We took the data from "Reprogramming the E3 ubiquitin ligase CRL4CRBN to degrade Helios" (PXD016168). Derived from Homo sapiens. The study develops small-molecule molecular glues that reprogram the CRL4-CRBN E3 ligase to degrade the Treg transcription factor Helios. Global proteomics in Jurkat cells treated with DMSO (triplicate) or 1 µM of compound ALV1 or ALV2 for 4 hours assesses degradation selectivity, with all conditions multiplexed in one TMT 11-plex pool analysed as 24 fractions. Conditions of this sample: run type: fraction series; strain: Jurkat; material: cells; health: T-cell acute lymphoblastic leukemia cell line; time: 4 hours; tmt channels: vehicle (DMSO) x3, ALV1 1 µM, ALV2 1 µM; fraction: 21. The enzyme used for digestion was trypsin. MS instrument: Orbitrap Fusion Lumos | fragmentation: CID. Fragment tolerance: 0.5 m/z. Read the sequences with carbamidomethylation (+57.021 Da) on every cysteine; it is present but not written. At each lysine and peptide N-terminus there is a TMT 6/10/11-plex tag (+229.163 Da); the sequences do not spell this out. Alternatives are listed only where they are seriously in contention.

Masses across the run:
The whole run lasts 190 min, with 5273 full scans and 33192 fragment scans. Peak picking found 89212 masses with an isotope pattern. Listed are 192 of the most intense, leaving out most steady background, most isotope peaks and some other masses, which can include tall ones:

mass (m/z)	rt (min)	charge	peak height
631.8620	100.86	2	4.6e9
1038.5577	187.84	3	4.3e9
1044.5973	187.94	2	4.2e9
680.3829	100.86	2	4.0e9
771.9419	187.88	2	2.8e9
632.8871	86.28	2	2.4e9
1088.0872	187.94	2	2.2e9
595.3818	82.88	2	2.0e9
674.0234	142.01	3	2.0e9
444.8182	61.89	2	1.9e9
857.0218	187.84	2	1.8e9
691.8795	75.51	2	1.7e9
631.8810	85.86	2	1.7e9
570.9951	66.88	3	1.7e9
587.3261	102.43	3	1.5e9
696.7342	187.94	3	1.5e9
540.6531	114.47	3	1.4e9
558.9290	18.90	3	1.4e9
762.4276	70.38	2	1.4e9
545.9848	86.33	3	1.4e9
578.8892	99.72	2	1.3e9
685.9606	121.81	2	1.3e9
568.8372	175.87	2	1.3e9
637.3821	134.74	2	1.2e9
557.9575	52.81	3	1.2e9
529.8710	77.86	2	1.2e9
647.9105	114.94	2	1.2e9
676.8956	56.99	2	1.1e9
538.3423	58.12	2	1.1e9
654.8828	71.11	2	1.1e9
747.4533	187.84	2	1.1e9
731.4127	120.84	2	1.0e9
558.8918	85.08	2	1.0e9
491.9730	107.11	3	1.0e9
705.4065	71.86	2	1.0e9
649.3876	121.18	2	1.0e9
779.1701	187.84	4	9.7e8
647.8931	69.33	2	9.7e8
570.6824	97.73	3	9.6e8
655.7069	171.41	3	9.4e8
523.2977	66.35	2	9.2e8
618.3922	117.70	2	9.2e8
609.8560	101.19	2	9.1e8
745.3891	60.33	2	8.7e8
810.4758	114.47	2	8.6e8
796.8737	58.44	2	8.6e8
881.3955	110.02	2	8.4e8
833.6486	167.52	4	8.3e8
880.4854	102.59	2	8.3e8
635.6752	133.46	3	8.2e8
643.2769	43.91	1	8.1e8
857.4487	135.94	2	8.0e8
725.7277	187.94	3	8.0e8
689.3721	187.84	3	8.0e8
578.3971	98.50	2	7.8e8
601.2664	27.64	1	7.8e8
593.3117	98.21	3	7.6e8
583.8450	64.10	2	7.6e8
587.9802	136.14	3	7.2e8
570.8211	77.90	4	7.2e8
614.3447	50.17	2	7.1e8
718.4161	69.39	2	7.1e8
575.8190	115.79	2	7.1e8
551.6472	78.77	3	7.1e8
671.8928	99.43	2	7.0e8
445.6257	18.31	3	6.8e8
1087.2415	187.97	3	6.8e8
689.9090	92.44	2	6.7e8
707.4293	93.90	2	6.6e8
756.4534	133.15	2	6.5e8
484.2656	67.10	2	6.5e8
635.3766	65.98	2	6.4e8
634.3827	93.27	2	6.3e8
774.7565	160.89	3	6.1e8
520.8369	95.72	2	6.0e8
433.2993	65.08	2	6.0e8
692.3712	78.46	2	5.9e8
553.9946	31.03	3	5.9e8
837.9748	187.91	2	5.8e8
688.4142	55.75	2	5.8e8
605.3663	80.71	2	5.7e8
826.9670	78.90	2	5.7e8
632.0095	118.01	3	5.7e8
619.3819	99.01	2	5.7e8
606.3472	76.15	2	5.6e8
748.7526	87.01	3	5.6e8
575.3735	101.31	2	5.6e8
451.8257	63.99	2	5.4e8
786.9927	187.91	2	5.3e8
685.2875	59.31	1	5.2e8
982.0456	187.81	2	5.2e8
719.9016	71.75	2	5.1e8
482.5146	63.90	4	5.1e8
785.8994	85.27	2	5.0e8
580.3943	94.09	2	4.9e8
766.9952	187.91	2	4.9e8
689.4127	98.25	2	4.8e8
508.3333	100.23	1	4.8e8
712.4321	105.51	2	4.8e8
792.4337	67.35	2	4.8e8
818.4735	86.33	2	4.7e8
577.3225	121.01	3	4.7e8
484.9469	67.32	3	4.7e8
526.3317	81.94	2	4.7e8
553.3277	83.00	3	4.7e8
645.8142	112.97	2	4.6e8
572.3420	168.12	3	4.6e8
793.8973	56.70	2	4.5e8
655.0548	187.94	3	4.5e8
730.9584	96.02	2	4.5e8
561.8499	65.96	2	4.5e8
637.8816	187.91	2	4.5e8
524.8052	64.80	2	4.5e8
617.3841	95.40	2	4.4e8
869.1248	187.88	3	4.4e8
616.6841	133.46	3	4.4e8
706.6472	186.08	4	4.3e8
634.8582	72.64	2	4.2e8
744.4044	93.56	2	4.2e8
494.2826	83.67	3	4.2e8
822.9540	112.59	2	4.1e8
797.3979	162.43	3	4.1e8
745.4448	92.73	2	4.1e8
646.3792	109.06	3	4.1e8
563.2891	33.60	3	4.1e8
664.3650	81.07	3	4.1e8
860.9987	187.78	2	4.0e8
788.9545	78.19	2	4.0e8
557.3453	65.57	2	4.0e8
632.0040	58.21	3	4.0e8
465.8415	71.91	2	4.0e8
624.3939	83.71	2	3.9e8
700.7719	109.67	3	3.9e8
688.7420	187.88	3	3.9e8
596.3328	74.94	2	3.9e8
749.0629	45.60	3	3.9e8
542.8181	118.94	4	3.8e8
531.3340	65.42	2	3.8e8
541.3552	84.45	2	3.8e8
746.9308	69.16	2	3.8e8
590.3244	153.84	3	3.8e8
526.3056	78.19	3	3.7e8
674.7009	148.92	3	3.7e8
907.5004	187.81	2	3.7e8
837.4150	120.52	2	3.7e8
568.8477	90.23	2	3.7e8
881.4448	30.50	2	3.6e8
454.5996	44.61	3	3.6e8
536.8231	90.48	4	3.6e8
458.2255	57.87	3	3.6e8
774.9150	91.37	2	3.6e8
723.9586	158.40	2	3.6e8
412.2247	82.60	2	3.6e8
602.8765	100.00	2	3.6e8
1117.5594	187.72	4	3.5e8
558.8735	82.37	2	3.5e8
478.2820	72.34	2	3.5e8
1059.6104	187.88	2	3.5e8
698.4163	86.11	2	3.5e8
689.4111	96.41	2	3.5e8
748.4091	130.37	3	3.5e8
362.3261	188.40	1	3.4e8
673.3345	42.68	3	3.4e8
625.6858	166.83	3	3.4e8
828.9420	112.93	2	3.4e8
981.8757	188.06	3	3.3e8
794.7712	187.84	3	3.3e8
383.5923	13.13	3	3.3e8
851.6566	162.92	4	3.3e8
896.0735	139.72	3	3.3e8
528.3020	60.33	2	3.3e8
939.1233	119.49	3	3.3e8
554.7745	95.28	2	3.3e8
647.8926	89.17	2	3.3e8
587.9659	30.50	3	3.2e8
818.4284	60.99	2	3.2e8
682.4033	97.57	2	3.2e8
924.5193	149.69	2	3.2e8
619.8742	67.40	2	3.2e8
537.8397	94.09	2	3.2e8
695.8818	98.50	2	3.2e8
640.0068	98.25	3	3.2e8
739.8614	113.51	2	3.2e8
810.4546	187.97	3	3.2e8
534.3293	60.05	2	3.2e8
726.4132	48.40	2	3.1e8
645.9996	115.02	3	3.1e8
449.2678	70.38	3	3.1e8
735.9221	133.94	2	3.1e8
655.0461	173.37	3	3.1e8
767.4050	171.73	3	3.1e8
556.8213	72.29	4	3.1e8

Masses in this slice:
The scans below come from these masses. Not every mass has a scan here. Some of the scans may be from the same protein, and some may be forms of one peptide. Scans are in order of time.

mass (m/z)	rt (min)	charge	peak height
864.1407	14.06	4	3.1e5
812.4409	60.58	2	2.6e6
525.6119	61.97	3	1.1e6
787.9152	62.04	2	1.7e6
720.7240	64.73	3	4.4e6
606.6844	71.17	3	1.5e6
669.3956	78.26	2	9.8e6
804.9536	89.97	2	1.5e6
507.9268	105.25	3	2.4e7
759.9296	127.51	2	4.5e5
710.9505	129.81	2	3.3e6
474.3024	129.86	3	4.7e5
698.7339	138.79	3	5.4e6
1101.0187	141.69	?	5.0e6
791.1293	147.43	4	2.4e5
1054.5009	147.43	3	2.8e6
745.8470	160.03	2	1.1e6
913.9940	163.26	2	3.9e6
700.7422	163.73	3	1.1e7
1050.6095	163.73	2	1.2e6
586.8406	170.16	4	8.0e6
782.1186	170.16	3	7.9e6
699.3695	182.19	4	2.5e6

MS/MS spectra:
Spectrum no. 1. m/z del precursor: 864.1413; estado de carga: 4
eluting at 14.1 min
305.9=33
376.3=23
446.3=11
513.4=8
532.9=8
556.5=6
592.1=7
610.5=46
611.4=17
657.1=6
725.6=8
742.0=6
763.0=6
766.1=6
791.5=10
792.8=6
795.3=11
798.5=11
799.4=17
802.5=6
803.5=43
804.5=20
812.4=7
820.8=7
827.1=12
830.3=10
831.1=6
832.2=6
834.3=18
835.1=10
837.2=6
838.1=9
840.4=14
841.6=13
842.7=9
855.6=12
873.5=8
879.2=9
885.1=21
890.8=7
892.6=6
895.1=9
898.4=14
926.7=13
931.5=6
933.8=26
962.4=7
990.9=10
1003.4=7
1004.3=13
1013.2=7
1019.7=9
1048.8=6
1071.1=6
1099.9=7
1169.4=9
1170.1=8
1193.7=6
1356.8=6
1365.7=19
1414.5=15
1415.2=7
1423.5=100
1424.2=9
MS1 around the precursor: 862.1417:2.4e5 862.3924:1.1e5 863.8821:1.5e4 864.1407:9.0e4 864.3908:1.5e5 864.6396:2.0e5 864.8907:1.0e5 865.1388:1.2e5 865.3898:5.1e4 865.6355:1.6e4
Ions assigned: no ion series assigned
Possible sequences: unknown

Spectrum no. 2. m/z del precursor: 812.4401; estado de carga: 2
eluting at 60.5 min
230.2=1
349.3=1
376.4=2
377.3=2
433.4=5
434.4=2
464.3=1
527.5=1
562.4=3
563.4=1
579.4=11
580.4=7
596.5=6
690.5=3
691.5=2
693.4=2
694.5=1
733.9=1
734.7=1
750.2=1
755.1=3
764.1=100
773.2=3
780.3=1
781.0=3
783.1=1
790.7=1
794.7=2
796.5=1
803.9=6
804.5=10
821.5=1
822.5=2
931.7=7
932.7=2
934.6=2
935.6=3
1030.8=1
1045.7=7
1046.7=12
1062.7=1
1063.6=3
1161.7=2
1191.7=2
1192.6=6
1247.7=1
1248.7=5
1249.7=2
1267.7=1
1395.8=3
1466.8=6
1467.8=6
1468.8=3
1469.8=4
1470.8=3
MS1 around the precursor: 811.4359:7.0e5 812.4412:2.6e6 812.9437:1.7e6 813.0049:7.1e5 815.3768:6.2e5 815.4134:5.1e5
Ions assigned:
376.4  y1
433.4  y2
562.4  y3
690.5  y4
931.7  y6
377.3  b1
579.4  b3
693.4  b4
821.5  b5
934.6  b6
1191.7  b8
1248.7  b9
563.4  y3 13C
691.5  y4 13C
932.7  y6 13C
1249.7  b9 13C
Possible sequences: {"FSDNQLQEGK": 0.99}
Source protein: Transgelin-2 (TAGLN2, P37802)

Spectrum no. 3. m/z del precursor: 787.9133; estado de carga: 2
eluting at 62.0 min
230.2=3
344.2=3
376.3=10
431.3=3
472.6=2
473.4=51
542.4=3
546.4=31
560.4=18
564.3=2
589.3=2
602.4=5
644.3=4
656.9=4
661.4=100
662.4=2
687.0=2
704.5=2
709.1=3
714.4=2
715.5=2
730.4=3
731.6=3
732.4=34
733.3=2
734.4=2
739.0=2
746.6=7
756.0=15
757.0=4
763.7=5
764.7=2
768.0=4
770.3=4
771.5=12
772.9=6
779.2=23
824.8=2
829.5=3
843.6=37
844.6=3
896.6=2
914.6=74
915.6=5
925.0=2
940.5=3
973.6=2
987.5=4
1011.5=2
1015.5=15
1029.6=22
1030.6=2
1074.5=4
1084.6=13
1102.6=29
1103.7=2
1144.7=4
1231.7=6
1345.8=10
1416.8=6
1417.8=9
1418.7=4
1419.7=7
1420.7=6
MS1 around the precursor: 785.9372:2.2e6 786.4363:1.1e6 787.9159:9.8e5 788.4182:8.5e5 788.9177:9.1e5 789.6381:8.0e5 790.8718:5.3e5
Ions assigned:
376.3  y1
473.4  y2
560.4  y3
746.6  y4
843.6  y5
914.6  y6
1029.6  y7
1144.7  y8
1231.7  y9
344.2  b1
431.3  b2
546.4  b3
661.4  b4
732.4  b5
829.5  b6
1015.5  b7
1102.6  b8
542.4  y3-H2O
896.6  y6-H2O
1011.5  y7-H2O
644.3  b4-NH3
714.4  b5-H2O
715.5  b5-NH3
1084.6  b8-H2O
704.5  a5
987.5  a7
1074.5  a8
779.2  precursor-H2O(2+)
662.4  b4 13C
733.3  b5 13C
844.6  y5 13C
915.6  y6 13C
1030.6  y7 13C
1103.7  b8 13C
Possible sequences: {"NSDDAPWSPK": 0.99}
Source protein: Histone lysine demethylase PHF8 (PHF8, Q9UPP1)

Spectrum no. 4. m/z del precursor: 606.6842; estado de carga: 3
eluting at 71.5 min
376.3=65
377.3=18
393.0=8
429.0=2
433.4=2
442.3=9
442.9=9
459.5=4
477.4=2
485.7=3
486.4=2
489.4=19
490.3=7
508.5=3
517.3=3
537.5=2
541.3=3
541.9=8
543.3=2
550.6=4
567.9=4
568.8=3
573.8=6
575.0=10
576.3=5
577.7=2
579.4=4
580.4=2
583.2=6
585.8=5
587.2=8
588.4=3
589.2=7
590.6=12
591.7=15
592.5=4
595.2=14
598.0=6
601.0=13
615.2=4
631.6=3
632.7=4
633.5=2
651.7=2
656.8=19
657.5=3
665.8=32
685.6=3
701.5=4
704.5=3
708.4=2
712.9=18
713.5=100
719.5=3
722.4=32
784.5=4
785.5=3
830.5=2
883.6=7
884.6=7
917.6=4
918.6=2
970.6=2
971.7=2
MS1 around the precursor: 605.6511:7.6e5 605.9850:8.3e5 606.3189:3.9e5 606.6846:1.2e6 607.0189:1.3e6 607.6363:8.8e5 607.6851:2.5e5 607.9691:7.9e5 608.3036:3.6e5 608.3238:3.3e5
Ions assigned:
376.3  y1
489.4  y2
590.6  y3
719.5  y4
784.5  b5
883.6  b6
442.3  b6(2+)
970.6  b7
665.8  b10(2+)
712.9  b11-H2O(2+)
601.0  precursor-H2O(3+)
377.3  y1 13C
490.3  y2 13C
Possible sequences: {"ALQNQVSEETIK": 0.99}
Source protein: Coiled-coil domain-containing protein 18 (CCDC18, Q5T9S5)

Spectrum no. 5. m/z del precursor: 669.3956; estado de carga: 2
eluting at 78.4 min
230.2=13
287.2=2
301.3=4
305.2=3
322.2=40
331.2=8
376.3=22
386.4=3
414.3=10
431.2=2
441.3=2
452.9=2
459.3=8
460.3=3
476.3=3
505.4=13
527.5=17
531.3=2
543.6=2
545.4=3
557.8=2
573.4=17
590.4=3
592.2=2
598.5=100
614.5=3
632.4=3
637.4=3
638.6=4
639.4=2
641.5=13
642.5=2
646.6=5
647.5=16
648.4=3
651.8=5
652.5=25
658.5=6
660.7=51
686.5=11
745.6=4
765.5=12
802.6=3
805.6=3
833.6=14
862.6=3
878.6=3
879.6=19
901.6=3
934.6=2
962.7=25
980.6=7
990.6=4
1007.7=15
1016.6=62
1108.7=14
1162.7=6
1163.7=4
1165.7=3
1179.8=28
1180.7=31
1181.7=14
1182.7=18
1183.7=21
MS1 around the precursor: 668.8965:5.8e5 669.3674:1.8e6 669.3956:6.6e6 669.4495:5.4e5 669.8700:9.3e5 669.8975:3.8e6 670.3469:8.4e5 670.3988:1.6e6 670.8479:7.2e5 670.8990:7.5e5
Ions assigned:
376.3  y1
505.4  y2
652.5  y3
765.5  y4
879.6  y5
1007.7  y6
331.2  b1
459.3  b2
573.4  b3
686.5  b4
833.6  b5
962.7  b6
862.6  y5-NH3
990.6  y6-NH3
441.3  b2-H2O
545.4  a3
658.5  a4
805.6  a5
934.6  a6
660.7  precursor-H2O(2+)
460.3  b2 13C
Possible sequences: {"TQNLFEK": 0.99}
Source protein: mRNA-decapping enzyme 1B (DCP1B, Q8IZD4)

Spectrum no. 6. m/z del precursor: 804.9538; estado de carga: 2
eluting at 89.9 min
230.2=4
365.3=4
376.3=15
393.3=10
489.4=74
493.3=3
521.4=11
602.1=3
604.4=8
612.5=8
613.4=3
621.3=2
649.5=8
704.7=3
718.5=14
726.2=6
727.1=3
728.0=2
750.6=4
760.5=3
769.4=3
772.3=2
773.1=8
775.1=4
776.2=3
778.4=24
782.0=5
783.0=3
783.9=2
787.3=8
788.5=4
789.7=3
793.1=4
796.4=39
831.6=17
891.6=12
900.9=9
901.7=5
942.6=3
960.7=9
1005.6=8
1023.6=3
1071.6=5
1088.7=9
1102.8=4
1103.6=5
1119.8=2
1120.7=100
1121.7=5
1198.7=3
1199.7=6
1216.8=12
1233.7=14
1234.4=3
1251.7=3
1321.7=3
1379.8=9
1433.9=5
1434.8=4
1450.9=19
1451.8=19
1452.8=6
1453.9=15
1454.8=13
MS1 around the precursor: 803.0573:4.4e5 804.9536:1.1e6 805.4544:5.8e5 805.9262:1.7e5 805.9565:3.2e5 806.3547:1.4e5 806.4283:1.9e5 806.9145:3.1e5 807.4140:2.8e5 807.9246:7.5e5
Ions assigned:
376.3  y1
489.4  y2
604.4  y3
718.5  y4
831.6  y5
960.7  y6
1088.7  y7
1216.8  y8
393.3  b1
521.4  b2
649.5  b3
778.4  b4
891.6  b5
1005.6  b6
1120.7  b7
1233.7  b8
942.6  y6-H2O
1071.6  y7-NH3
1198.7  y8-H2O
1199.7  y8-NH3
760.5  b4-H2O
1103.6  b7-NH3
365.3  a1
493.3  a2
621.3  a3
750.6  a4
796.4  precursor-H2O(2+)
1121.7  b7 13C
Possible sequences: {"YQQELNDLK": 0.99}
Source protein: Ankyrin repeat domain-containing protein 20B (ANKRD20A8P, Q5CZ79) (or a close relative)

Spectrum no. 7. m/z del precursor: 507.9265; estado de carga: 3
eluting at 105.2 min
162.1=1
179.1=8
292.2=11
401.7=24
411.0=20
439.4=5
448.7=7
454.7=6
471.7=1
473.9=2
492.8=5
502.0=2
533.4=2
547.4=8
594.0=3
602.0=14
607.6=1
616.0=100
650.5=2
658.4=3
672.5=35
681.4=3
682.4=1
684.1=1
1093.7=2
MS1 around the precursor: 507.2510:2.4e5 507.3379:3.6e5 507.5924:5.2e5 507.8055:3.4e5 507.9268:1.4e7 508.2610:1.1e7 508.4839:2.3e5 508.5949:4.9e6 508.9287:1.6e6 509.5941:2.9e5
Ions assigned:
179.1  y1
292.2  y2
1093.7  b7
547.4  b7(2+)
616.0  b8(2+)
411.0  b8(3+)
672.5  b9(2+)
448.7  b9(3+)
Possible sequences: {"VRPGFCFHLC": 0.75}
Source protein: ATP-dependent RNA helicase A (DHX9, Q08211), if the peptide is right

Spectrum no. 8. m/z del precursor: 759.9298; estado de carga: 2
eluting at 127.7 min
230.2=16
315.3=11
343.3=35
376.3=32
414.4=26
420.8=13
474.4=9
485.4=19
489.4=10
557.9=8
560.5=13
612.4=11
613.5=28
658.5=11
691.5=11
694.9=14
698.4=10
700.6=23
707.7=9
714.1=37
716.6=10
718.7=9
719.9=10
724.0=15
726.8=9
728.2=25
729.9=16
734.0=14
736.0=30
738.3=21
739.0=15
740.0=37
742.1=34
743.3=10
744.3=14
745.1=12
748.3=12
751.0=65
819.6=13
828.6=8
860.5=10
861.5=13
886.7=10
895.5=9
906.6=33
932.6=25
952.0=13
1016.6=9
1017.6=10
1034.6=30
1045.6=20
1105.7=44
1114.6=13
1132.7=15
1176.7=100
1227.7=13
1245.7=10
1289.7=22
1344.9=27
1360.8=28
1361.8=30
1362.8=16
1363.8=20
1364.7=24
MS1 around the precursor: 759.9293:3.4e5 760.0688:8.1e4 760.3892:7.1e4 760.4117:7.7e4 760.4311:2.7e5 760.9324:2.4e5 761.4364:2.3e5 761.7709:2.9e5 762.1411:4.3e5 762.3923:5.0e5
Ions assigned: no ion series assigned
Possible sequences: unknown

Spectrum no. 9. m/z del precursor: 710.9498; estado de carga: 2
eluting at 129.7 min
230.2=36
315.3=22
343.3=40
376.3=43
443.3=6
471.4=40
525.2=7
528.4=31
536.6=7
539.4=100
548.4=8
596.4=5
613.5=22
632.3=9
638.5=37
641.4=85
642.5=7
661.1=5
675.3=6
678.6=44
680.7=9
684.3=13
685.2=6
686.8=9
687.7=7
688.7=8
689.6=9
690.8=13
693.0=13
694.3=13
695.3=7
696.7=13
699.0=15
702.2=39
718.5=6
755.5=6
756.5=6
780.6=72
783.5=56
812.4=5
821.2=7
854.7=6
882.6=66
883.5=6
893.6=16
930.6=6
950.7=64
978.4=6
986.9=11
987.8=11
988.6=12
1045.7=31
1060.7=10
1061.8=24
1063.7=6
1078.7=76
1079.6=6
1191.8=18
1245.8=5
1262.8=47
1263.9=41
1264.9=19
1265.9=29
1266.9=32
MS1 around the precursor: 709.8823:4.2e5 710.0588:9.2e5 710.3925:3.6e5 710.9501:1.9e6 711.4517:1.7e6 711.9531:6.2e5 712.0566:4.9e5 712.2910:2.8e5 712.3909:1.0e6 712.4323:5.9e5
Ions assigned:
376.3  y1
539.4  y2
638.5  y3
780.6  y5
893.6  y6
950.7  y7
1078.7  y8
343.3  b1
471.4  b2
528.4  b3
641.4  b4
783.5  b6
882.6  b7
1045.7  b8
1060.7  y8-H2O
1061.8  y8-NH3
315.3  a1
443.3  a2
613.5  a4
755.5  a6
854.7  a7
702.2  precursor-H2O(2+)
642.5  b4 13C
883.5  b7 13C
1079.6  y8 13C
Possible sequences: {"IQGLAAVYK": 0.99}
Source protein: Kelch repeat and BTB domain-containing protein 8 (KBTBD8, Q8NFY9)

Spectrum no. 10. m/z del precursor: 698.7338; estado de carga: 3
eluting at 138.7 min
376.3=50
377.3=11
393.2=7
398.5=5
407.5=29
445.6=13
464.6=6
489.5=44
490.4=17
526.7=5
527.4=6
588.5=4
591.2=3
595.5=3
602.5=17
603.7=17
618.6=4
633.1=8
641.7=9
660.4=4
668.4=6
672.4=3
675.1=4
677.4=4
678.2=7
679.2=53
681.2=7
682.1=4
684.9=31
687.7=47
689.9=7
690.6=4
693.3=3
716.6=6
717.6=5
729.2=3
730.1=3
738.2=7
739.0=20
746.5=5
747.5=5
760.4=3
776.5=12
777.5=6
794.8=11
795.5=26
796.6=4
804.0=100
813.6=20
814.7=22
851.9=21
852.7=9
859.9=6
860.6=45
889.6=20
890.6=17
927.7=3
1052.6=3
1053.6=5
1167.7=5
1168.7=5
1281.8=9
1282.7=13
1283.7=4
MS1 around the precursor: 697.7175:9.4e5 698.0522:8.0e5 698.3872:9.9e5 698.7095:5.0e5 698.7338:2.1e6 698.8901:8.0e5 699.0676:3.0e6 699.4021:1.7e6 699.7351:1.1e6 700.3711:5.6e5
Ions assigned:
376.3  y1
489.5  y2
602.5  y3
716.6  y4
813.6  y5
407.5  y5(2+)
927.7  y6
603.7  y8(2+)
739.0  y11(2+)
776.5  b6
889.6  b7
445.6  b7(2+)
1052.6  b8
1167.7  b9
1281.8  b10
641.7  b10(2+)
689.9  b11(2+)
377.3  y1 13C
490.4  y2 13C
777.5  b6 13C
Possible sequences: {"ITSSSAIYDNPNLIK": 0.99}
Source protein: mRNA-decapping enzyme 1B (DCP1B, Q8IZD4)

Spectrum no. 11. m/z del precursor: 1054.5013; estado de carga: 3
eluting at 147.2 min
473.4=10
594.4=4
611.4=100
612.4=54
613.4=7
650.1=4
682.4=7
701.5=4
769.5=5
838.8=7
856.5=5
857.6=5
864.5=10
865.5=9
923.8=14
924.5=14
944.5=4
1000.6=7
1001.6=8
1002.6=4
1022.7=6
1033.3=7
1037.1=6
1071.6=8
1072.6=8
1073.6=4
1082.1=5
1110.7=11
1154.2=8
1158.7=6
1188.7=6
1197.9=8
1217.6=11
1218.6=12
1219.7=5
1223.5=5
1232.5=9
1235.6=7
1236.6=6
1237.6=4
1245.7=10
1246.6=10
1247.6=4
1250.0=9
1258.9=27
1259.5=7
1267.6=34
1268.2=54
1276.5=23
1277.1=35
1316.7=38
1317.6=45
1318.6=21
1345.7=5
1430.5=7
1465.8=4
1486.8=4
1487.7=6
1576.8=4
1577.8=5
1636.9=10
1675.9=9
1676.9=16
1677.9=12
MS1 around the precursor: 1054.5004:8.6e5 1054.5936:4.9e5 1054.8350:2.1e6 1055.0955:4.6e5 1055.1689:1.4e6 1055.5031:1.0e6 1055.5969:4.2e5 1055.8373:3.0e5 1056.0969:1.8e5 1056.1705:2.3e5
Ions assigned:
611.4  y5
682.4  y6
769.5  y7
856.5  y8
1000.6  y10
1486.8  y15
923.8  y18(2+)
1250.0  y25(2+)
924.5  b7
1071.6  b8
1158.7  b9
1245.7  b10
1316.7  b11
1576.8  b13
1675.9  b14
1276.5  b24(2+)
594.4  y5-NH3
1037.1  y21-H2O(2+)
1072.6  b19-H2O(2+)
1217.6  a10
Possible sequences: {"DNFGSSSFSSAPYVSNDGLGSSSAPPLER": 0.90}
Source protein: Cyclin-dependent kinase 13 (CDK13, Q14004)

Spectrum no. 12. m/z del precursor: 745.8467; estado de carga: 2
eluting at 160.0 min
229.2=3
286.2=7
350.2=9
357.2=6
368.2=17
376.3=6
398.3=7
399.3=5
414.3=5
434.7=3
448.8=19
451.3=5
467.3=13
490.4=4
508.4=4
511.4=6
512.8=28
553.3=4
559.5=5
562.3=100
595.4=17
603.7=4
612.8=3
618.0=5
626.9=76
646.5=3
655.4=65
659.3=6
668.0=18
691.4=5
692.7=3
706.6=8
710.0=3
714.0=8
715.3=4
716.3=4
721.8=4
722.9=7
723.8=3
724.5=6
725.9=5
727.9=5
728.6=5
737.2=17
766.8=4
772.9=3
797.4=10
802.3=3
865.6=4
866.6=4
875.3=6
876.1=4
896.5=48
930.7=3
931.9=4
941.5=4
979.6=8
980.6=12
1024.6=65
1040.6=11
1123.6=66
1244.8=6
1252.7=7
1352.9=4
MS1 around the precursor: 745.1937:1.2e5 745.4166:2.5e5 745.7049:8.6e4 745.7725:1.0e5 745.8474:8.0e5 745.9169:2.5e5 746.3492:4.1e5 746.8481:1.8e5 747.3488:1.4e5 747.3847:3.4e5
Ions assigned:
368.2  y3
467.3  y4
595.4  y5
508.4  b2
797.4  b4
896.5  b5
1024.6  b6
1123.6  b7
1252.7  b8
350.2  y3-H2O
490.4  b2-H2O
737.2  precursor-H2O(2+)
Possible sequences: {"FMCEVQVEGY": 0.99}
Source protein: ATP-dependent RNA helicase A (DHX9, Q08211)

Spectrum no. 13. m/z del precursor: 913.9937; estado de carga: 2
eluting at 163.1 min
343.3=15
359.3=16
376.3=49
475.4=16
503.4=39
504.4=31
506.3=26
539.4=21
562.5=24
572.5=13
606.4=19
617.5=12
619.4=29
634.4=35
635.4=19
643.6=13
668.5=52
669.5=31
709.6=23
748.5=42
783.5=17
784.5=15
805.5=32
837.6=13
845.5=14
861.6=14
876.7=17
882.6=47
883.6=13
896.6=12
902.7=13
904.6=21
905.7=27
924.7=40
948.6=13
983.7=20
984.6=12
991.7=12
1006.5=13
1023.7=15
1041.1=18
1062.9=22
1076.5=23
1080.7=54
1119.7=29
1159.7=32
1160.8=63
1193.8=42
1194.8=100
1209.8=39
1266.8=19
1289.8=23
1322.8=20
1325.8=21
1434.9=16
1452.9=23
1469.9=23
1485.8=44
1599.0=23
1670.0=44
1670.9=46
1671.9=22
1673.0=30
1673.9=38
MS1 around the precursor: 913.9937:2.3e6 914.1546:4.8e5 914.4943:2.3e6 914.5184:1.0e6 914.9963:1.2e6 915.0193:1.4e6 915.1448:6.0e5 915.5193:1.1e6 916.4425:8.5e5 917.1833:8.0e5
Ions assigned:
376.3  y1
539.4  y2
668.5  y3
783.5  y4
882.6  y5
983.7  y6
1193.8  y8
343.3  b1
503.4  b2
634.4  b3
1159.7  b8
359.3  y1-NH3
475.4  a2
606.4  a3
635.4  b3 13C
883.6  y5 13C
984.6  y6 13C
Possible sequences: {"ICMPLTVDEYK": 0.99}
Source protein: Cytoplasmic phosphatidylinositol transfer protein 1 (PITPNC1, Q9UKF7)

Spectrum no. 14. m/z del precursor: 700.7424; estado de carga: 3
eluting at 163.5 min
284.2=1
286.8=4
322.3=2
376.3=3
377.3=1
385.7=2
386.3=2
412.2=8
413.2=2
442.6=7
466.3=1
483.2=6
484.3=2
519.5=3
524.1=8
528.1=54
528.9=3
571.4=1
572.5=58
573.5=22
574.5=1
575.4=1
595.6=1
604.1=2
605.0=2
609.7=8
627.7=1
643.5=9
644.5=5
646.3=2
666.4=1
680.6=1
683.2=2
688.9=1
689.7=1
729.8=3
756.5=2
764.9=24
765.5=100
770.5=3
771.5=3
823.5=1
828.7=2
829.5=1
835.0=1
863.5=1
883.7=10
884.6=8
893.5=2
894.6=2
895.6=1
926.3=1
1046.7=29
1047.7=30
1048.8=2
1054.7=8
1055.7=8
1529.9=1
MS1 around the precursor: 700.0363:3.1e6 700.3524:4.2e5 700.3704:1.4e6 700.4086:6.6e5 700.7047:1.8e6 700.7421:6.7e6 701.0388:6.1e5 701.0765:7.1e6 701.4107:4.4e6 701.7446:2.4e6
Ions assigned:
376.3  y1
572.5  y3
286.8  y3(2+)
643.5  y4
322.3  y4(2+)
771.5  y5
1054.7  y8
528.1  y8(2+)
609.7  y9(2+)
770.5  b5
883.7  b6
1046.7  b7
524.1  b7(2+)
729.8  b11(2+)
764.9  b12(2+)
573.5  y3 13C
644.5  y4 13C
Possible sequences: {"ELINALYPEGQAPVK": 0.99}
Source protein: Transgelin-2 (TAGLN2, P37802)

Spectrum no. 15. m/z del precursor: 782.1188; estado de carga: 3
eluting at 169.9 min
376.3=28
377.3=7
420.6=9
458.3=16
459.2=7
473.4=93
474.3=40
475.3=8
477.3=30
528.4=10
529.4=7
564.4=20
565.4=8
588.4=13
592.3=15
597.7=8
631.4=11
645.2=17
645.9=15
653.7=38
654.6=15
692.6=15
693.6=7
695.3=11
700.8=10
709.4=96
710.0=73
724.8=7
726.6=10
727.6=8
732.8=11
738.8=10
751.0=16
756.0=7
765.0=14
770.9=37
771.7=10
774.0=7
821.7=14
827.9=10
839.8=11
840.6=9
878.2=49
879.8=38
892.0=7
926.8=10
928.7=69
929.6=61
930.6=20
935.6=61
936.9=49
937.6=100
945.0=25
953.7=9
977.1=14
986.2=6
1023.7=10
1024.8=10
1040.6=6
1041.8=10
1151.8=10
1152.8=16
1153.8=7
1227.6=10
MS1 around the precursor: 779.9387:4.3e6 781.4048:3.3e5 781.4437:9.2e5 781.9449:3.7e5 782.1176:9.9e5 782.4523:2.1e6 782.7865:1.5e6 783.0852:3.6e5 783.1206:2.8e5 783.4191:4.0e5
Ions assigned:
376.3  y1
473.4  y2
588.4  y3
928.7  y6
597.7  y8(2+)
726.6  b5
839.8  b6
1023.7  b8
1151.8  b9
645.2  b10(2+)
709.4  b11(2+)
935.6  b7-NH3
821.7  b13(2+) or b6-H2O
377.3  y1 13C
474.3  y2 13C
Possible sequences: {"AALLQLLAQHQPQDDPK": 0.99}
Source protein: Cyclin-dependent kinase 13 (CDK13, Q14004)

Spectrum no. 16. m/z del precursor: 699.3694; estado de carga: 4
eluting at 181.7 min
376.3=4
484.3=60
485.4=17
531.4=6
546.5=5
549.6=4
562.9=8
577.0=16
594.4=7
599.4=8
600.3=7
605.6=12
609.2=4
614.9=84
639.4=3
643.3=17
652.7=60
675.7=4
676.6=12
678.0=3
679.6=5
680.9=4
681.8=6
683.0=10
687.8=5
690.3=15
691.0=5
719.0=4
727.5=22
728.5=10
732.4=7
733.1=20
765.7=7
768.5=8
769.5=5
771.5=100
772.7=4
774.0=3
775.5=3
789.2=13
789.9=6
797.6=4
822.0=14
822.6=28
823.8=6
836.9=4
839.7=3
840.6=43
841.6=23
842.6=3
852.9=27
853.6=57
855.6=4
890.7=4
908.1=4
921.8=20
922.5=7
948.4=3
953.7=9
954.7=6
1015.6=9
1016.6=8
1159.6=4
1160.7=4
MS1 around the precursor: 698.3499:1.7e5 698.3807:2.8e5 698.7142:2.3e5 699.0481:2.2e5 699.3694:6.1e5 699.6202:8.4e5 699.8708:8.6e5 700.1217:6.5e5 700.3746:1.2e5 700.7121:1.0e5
Ions assigned:
484.3  y4
599.4  y5
727.5  y6
840.6  y7
953.7  y8
822.0  y14(2+)
890.7  y15(2+)
676.6  y17(3+)
639.4  b3
768.5  b4
855.6  b5
1015.6  b6
577.0  b7(2+)
683.0  b9(2+)
732.4  b10(2+)
789.2  b11(2+)
852.9  b12(2+)
921.8  b13(2+)
614.9  b13(3+)
652.7  b14(3+)
690.3  b15(3+)
771.5  b17(3+)
485.4  y4 13C
728.5  y6 13C
769.5  b4 13C
841.6  y7 13C
954.7  y8 13C
Possible sequences: {"YFVESCHPDVIQHLLQDPVIR": 0.99}
Source protein: General transcription and DNA repair factor IIH helicase/translocase subunit XPB (ERCC3, P19447)

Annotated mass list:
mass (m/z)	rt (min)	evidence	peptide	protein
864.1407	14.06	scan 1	not assigned	-
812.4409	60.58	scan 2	FSDNQLQEGK	TAGLN2
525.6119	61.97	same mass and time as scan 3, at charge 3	NSDDAPWSPK	PHF8
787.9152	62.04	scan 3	NSDDAPWSPK	PHF8
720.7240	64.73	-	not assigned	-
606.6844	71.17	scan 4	ALQNQVSEETIK	CCDC18
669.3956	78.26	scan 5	TQNLFEK	DCP1B
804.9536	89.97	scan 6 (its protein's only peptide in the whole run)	YQQELNDLK	ANKRD20A8P (or a close relative) (rests on one peptide)
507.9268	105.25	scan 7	VRPGFCFHLC (uncertain)	DHX9, if the peptide is right
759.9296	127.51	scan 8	not assigned	-
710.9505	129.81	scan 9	IQGLAAVYK	KBTBD8
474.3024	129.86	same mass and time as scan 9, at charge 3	IQGLAAVYK	KBTBD8
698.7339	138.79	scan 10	ITSSSAIYDNPNLIK	DCP1B
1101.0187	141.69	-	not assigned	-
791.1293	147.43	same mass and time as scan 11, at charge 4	DNFGSSSFSSAPYVSNDGLGSSSAPPLER	CDK13
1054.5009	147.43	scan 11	DNFGSSSFSSAPYVSNDGLGSSSAPPLER	CDK13
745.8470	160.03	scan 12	FMCEVQVEGY	DHX9
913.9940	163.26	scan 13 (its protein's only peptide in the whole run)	ICMPLTVDEYK	PITPNC1 (rests on one peptide)
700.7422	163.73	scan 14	ELINALYPEGQAPVK	TAGLN2
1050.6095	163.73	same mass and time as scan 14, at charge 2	ELINALYPEGQAPVK	TAGLN2
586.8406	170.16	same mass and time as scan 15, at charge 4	AALLQLLAQHQPQDDPK	CDK13
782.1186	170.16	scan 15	AALLQLLAQHQPQDDPK	CDK13
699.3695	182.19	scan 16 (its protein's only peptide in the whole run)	YFVESCHPDVIQHLLQDPVIR	ERCC3 (rests on one peptide)

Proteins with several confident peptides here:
- Scans 2 and 14: 2 peptides of Transgelin-2 (TAGLN2, P37802). These scans cover residues 64-78 and 162-171 of its 199 residues.
- Scans 5 and 10: 2 peptides of mRNA-decapping enzyme 1B (DCP1B, Q8IZD4). These scans cover residues 184-198 and 352-358 of its 617 residues.
- Scans 11 and 15: 2 peptides of Cyclin-dependent kinase 13 (CDK13, Q14004). These scans cover residues 1300-1316 and 1337-1365 of its 1512 residues.